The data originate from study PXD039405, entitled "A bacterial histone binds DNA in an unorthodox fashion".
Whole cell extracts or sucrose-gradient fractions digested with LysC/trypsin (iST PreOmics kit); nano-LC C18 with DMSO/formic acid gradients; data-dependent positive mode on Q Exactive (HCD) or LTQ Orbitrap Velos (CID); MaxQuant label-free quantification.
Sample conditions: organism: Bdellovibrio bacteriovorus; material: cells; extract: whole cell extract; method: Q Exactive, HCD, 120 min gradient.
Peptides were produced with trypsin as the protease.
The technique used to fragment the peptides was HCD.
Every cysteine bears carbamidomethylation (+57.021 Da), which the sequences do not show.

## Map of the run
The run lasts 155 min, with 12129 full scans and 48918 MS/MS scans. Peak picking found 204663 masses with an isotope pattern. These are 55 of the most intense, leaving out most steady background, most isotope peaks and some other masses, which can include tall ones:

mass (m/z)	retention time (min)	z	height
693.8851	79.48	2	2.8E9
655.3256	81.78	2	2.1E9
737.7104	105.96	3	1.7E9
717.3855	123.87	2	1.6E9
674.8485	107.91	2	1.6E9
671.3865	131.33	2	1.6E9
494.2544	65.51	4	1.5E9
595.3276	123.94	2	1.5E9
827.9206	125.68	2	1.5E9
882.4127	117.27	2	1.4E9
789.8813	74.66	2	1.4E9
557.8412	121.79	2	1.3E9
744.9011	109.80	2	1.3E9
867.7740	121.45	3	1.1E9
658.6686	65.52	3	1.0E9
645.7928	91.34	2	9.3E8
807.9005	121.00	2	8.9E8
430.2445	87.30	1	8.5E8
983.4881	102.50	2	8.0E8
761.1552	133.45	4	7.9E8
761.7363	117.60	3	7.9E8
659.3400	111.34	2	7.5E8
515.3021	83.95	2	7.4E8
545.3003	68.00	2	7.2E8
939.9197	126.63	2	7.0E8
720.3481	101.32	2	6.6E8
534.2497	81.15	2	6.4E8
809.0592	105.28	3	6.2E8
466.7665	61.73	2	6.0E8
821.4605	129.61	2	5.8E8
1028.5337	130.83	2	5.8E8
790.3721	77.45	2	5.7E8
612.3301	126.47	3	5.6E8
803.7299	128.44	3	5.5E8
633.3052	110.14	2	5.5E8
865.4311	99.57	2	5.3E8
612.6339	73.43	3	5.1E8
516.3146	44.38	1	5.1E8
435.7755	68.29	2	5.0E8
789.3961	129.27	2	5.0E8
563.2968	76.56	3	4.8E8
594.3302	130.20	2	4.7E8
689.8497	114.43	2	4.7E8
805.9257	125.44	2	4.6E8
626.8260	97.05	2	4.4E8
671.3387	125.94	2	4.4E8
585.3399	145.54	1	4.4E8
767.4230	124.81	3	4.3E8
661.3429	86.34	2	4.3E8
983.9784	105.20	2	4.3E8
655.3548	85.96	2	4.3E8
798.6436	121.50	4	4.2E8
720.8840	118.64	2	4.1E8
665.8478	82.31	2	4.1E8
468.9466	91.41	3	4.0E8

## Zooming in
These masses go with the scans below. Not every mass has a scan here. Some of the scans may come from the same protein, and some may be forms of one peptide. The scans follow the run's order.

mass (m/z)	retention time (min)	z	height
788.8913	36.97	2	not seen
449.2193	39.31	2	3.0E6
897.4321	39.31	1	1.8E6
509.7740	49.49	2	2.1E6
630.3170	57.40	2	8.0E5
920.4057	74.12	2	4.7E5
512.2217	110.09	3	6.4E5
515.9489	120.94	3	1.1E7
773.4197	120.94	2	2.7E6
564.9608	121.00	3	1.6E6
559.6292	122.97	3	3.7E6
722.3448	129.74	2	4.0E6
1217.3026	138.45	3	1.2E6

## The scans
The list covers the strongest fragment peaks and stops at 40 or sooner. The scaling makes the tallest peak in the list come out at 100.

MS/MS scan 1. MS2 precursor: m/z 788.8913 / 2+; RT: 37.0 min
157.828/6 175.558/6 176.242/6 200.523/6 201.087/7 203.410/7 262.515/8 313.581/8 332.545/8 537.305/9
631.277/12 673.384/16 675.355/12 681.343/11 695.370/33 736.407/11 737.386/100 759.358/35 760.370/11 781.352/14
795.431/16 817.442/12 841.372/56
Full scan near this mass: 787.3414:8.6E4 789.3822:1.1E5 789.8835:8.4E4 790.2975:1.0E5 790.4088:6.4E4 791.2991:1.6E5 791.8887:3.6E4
Best candidate: unidentified

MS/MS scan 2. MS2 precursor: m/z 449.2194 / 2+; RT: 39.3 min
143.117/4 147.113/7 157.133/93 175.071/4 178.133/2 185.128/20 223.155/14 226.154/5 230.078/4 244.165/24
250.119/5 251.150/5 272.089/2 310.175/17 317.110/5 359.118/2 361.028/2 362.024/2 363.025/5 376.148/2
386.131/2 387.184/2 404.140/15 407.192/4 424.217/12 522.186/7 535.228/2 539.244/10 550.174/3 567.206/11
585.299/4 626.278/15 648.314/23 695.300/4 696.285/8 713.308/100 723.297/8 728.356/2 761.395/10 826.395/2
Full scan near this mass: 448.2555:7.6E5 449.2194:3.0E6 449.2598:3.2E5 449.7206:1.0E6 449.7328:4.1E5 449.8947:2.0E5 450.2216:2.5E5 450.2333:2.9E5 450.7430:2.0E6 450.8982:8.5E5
Best candidate: ALSSDNYK
Match probability: 99%
Assigned peaks: [(147.113, "y1"), (310.175, "y2"), (424.217, "y3"), (539.244, "y4"), (626.278, "y5"), (713.308, "y6"), (826.395, "y7"), (185.128, "b2"), (407.192, "y3-NH3"), (695.300, "y6-H2O"), (696.285, "y6-NH3"), (157.133, "a2"), (244.165, "a3"), (175.071, "SS internal"), (230.078, "DN internal"), (317.110, "SDN internal"), (404.140, "SSDN internal")]

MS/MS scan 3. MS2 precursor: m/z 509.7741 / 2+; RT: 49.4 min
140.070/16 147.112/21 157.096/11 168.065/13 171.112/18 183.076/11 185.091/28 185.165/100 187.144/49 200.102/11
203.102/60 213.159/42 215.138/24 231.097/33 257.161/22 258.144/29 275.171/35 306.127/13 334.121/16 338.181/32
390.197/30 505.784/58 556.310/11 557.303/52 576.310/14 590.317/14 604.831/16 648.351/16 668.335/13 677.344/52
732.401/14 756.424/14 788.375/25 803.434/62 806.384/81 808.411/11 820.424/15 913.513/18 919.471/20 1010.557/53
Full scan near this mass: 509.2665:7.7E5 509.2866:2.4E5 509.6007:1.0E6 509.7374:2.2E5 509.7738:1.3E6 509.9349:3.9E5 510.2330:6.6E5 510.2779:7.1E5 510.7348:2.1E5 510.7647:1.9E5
Best candidate: VLESSIDQK
Match probability: 99%
Assigned peaks: [(147.112, "y1"), (275.171, "y2"), (390.197, "y3"), (590.317, "y5"), (677.344, "y6"), (806.384, "y7"), (919.471, "y8"), (213.159, "b2"), (257.161, "y2-H2O"), (258.144, "y2-NH3"), (788.375, "y7-H2O"), (185.165, "a2")]

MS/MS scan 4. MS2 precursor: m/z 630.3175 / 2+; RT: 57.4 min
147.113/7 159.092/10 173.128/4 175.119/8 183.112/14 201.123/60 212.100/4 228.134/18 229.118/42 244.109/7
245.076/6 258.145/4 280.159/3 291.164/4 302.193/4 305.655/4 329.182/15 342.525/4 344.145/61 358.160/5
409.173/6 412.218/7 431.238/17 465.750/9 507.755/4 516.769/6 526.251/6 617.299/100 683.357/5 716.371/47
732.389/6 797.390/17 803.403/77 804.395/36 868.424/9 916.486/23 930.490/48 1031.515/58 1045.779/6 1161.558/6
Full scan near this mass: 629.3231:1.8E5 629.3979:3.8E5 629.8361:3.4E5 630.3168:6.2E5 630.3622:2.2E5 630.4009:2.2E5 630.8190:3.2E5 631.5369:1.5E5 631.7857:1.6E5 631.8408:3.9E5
Best candidate: VEDLSVGEQQR
Match probability: 99%
Assigned peaks: [(175.119, "y1"), (431.238, "y3"), (617.299, "y5"), (716.371, "y6"), (803.403, "y7"), (916.486, "y8"), (1031.515, "y9"), (229.118, "b2"), (344.145, "b3"), (526.251, "b5-H2O"), (201.123, "a2"), (245.076, "ED internal"), (358.160, "EDL internal")]

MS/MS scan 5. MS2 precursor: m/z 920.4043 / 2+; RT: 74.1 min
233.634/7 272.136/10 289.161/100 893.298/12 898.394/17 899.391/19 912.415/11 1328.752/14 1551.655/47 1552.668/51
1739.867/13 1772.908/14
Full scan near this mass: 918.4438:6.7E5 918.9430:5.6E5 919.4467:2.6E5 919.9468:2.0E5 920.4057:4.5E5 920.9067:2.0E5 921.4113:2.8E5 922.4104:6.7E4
Best candidate: no confident match

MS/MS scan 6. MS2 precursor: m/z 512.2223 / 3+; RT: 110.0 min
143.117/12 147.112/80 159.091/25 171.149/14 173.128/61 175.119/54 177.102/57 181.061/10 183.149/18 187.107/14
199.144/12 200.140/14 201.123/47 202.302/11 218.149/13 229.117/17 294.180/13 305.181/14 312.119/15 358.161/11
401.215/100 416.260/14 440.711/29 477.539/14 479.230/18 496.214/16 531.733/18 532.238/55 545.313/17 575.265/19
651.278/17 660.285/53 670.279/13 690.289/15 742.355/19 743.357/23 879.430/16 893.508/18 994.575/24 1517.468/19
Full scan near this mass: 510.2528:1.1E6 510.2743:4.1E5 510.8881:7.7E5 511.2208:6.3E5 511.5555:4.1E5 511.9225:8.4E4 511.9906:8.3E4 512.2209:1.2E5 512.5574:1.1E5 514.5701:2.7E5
Best candidate: unknown

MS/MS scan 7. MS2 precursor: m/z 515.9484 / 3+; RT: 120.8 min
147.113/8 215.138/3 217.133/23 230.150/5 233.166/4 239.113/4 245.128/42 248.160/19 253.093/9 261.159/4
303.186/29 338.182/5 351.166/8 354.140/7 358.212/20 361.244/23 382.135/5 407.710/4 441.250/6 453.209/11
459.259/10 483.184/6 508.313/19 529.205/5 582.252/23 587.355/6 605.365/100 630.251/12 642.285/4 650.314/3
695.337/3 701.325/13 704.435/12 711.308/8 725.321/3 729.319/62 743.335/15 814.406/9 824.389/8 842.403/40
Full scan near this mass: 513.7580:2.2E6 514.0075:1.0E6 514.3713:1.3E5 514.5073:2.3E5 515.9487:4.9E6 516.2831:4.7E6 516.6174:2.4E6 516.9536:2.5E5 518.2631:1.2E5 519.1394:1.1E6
Best candidate: VTHDEFLVPFLTK
Match probability: 99%
Assigned peaks: [(147.113, "y1"), (248.160, "y2"), (361.244, "y3"), (508.313, "y4"), (605.365, "y5"), (303.186, "y5^2+"), (704.435, "y6"), (338.182, "b3"), (453.209, "b4"), (582.252, "b5"), (729.319, "b6"), (842.403, "b7"), (230.150, "y2-H2O"), (587.355, "y5-H2O"), (711.308, "b6-H2O"), (824.389, "b7-H2O"), (701.325, "a6"), (814.406, "a7"), (215.138, "LT internal"), (217.133, "PF-CO internal"), (233.166, "FL-CO internal"), (239.113, "TH internal"), (245.128, "PF internal"), (253.093, "HD internal"), (261.159, "FL internal"), (354.140, "THD internal"), (358.212, "PFL internal"), (382.135, "HDE internal"), (459.259, "PFLT internal"), (483.184, "THDE internal"), (529.205, "HDEF internal")]

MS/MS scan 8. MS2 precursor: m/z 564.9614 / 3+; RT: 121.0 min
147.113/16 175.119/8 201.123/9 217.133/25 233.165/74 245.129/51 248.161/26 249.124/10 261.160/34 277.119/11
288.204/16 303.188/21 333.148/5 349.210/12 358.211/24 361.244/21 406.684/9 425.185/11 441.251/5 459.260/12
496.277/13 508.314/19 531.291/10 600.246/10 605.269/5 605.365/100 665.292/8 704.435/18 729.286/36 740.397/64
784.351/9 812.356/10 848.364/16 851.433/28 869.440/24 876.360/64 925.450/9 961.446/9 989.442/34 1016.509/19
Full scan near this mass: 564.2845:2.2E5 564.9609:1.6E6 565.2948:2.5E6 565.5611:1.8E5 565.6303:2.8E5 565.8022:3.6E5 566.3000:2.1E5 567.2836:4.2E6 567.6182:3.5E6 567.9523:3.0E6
Relative to scan 7, the neutral mass is about 147.04 Da heavier. The peaks in common include scan 7's y1, y2, y3, y4, y5, y5^2+ and y6. Shifted by that mass: that scan's b4 to 600.246 (b5 here), b5 to 729.286 (b6 here), b6 to 876.360 (b7 here), b7 to 989.442 (b8 here).
Best candidate: M(+15.99)VTHDEFLVPFLTK
Match probability: 99%
Assigned peaks: [(147.113, "y1"), (248.161, "y2"), (361.244, "y3"), (508.314, "y4"), (605.365, "y5"), (303.188, "y5^2+"), (704.435, "y6"), (600.246, "b5"), (729.286, "b6"), (876.360, "b7"), (989.442, "b8"), (665.292, "b6-CH4SO"), (812.356, "b7-CH4SO"), (848.364, "a7"), (961.446, "a8"), (201.123, "VT internal"), (217.133, "PF-CO internal"), (233.165, "FL-CO internal"), (245.129, "PF internal"), (249.124, "EF-CO internal"), (261.160, "FL internal"), (277.119, "EF internal"), (358.211, "PFL internal"), (459.260, "PFLT internal")]

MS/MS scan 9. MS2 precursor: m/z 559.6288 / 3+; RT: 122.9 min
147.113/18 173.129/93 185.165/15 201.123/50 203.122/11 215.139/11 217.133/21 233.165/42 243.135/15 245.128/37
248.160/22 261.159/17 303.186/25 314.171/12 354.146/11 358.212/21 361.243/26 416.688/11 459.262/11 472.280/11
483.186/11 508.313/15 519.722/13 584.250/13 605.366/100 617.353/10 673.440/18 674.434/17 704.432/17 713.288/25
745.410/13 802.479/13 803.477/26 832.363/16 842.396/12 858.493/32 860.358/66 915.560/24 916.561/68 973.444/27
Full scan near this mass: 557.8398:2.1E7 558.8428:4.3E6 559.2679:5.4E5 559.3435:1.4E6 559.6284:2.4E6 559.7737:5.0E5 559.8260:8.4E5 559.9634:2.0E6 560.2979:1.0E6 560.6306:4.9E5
Against scan 8, this peptide measures about 16.00 Da lighter. Recurring here: that scan's y1, y2, y3, y4, y5, y5^2+ and y6. Shifted by that mass: scan 8's b5 to 584.250, b6 to 713.288, b7 to 860.358, b8 to 973.444.
Best candidate: MVTHDEFLVPFLTK
Match probability: 99%
Assigned peaks: [(147.113, "y1"), (248.160, "y2"), (361.243, "y3"), (508.313, "y4"), (605.366, "y5"), (303.186, "y5^2+"), (704.432, "y6"), (584.250, "b5"), (713.288, "b6"), (860.358, "b7"), (973.444, "b8"), (203.122, "a2"), (832.363, "a7"), (358.212, "PFL internal"), (459.262, "PFLT internal"), (483.186, "THDE internal")]

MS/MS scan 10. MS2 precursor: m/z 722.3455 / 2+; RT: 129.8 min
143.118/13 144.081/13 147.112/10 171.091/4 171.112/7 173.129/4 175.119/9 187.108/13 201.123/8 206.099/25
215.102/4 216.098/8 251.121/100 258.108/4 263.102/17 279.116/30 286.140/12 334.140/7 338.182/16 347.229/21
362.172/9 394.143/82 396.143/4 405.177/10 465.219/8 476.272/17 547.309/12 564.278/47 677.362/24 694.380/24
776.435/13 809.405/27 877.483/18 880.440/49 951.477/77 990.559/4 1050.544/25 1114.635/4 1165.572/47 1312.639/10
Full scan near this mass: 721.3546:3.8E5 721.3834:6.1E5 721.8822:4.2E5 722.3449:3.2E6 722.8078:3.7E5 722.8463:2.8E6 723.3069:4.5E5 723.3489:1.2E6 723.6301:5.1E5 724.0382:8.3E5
Best candidate: MFDVAADFAESLK
Match probability: 99%
Assigned peaks: [(147.112, "y1"), (347.229, "y3"), (476.272, "y4"), (547.309, "y5"), (694.380, "y6"), (809.405, "y7"), (880.440, "y8"), (951.477, "y9"), (1050.544, "y10"), (1165.572, "y11"), (1312.639, "y12"), (279.116, "b2"), (394.143, "b3"), (251.121, "a2"), (143.118, "VA-CO internal"), (171.112, "VA internal"), (173.129, "SL-CO internal"), (187.108, "DV-CO internal"), (201.123, "SL internal"), (215.102, "DV internal"), (258.108, "AAD internal"), (263.102, "FD internal"), (286.140, "DVA internal"), (334.140, "ADF internal"), (362.172, "FDV internal"), (405.177, "AADF internal")]

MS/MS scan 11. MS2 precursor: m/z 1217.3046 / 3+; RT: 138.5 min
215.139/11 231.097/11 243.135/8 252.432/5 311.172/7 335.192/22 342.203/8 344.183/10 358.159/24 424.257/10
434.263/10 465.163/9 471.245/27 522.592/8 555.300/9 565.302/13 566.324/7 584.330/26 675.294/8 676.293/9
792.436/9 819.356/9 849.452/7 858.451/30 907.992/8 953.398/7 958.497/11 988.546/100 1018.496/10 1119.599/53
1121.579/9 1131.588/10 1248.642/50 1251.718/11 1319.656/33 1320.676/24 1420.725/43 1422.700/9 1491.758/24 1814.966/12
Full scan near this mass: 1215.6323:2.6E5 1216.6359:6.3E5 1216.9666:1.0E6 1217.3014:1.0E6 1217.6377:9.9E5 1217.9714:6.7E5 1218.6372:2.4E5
Best candidate: EIDLLLTN(+0.98)KPIYADDVTELATAEMPVNLMVSTK picked at isotope +1
Match probability: 70%
Other contenders: EIDLLLTNKPIYADDVTELATAEMPVNLMVSTK picked at isotope +2 - 15%
Assigned peaks for the leading candidate: [(335.192, "y3"), (434.263, "y4"), (565.302, "y5"), (792.436, "y7"), (988.546, "y9"), (1119.599, "y10"), (1248.642, "y11"), (1319.656, "y12"), (1420.725, "y13"), (1491.758, "y14"), (243.135, "b2"), (358.159, "b3"), (471.245, "b4"), (584.330, "b5"), (1251.718, "b11"), (858.451, "b15^2+"), (1814.966, "b16"), (907.992, "b16^2+"), (958.497, "b17^2+"), (566.324, "b5-H2O"), (849.452, "b15-H2O^2+"), (215.139, "a2"), (231.097, "TE internal"), (311.172, "PVN internal"), (342.203, "IDL internal"), (344.183, "TEL internal"), (424.257, "PVNL internal"), (465.163, "YADD internal"), (555.300, "PVNLM internal")]

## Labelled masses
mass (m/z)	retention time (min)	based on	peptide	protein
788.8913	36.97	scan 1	unknown	-
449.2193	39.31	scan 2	ALSSDNYK	Aminoglycoside phosphotransferase domain-containing protein (Q6MRD4)
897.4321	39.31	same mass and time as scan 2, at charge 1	ALSSDNYK	Aminoglycoside phosphotransferase domain-containing protein (Q6MRD4)
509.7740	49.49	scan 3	VLESSIDQK	Transcriptional regulator, LysR family (Q6MHC9)
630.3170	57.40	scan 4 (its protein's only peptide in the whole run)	VEDLSVGEQQR	rbsA (rests on one peptide)
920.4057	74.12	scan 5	unknown	-
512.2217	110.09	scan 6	unknown	-
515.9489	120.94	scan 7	VTHDEFLVPFLTK	Aminoglycoside phosphotransferase domain-containing protein (Q6MRD4)
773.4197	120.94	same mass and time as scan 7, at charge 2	VTHDEFLVPFLTK	Aminoglycoside phosphotransferase domain-containing protein (Q6MRD4)
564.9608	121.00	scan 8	M(+15.99)VTHDEFLVPFLTK	Aminoglycoside phosphotransferase domain-containing protein (Q6MRD4)
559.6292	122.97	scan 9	MVTHDEFLVPFLTK	Aminoglycoside phosphotransferase domain-containing protein (Q6MRD4)
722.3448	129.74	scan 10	MFDVAADFAESLK	Transcriptional regulator, LysR family (Q6MHC9)
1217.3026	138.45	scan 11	EIDLLLTN(+0.98)KPIYADDVTELATAEMPVNLMVSTK picked at isotope +1 (uncertain)	Transcriptional regulator, LysR family (Q6MHC9)

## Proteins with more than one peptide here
- Scans 2, 7, 8 and 9: 3 peptides of Aminoglycoside phosphotransferase domain-containing protein (Bd0154, Q6MRD4). These scans cover residues 8-29 of its 346 residues.
- Scans 3, 10 and 11: 3 peptides of Transcriptional regulator, LysR family (Bd3621, Q6MHC9). These scans cover residues 39-47, 72-84 and 144-176 of its 306 residues.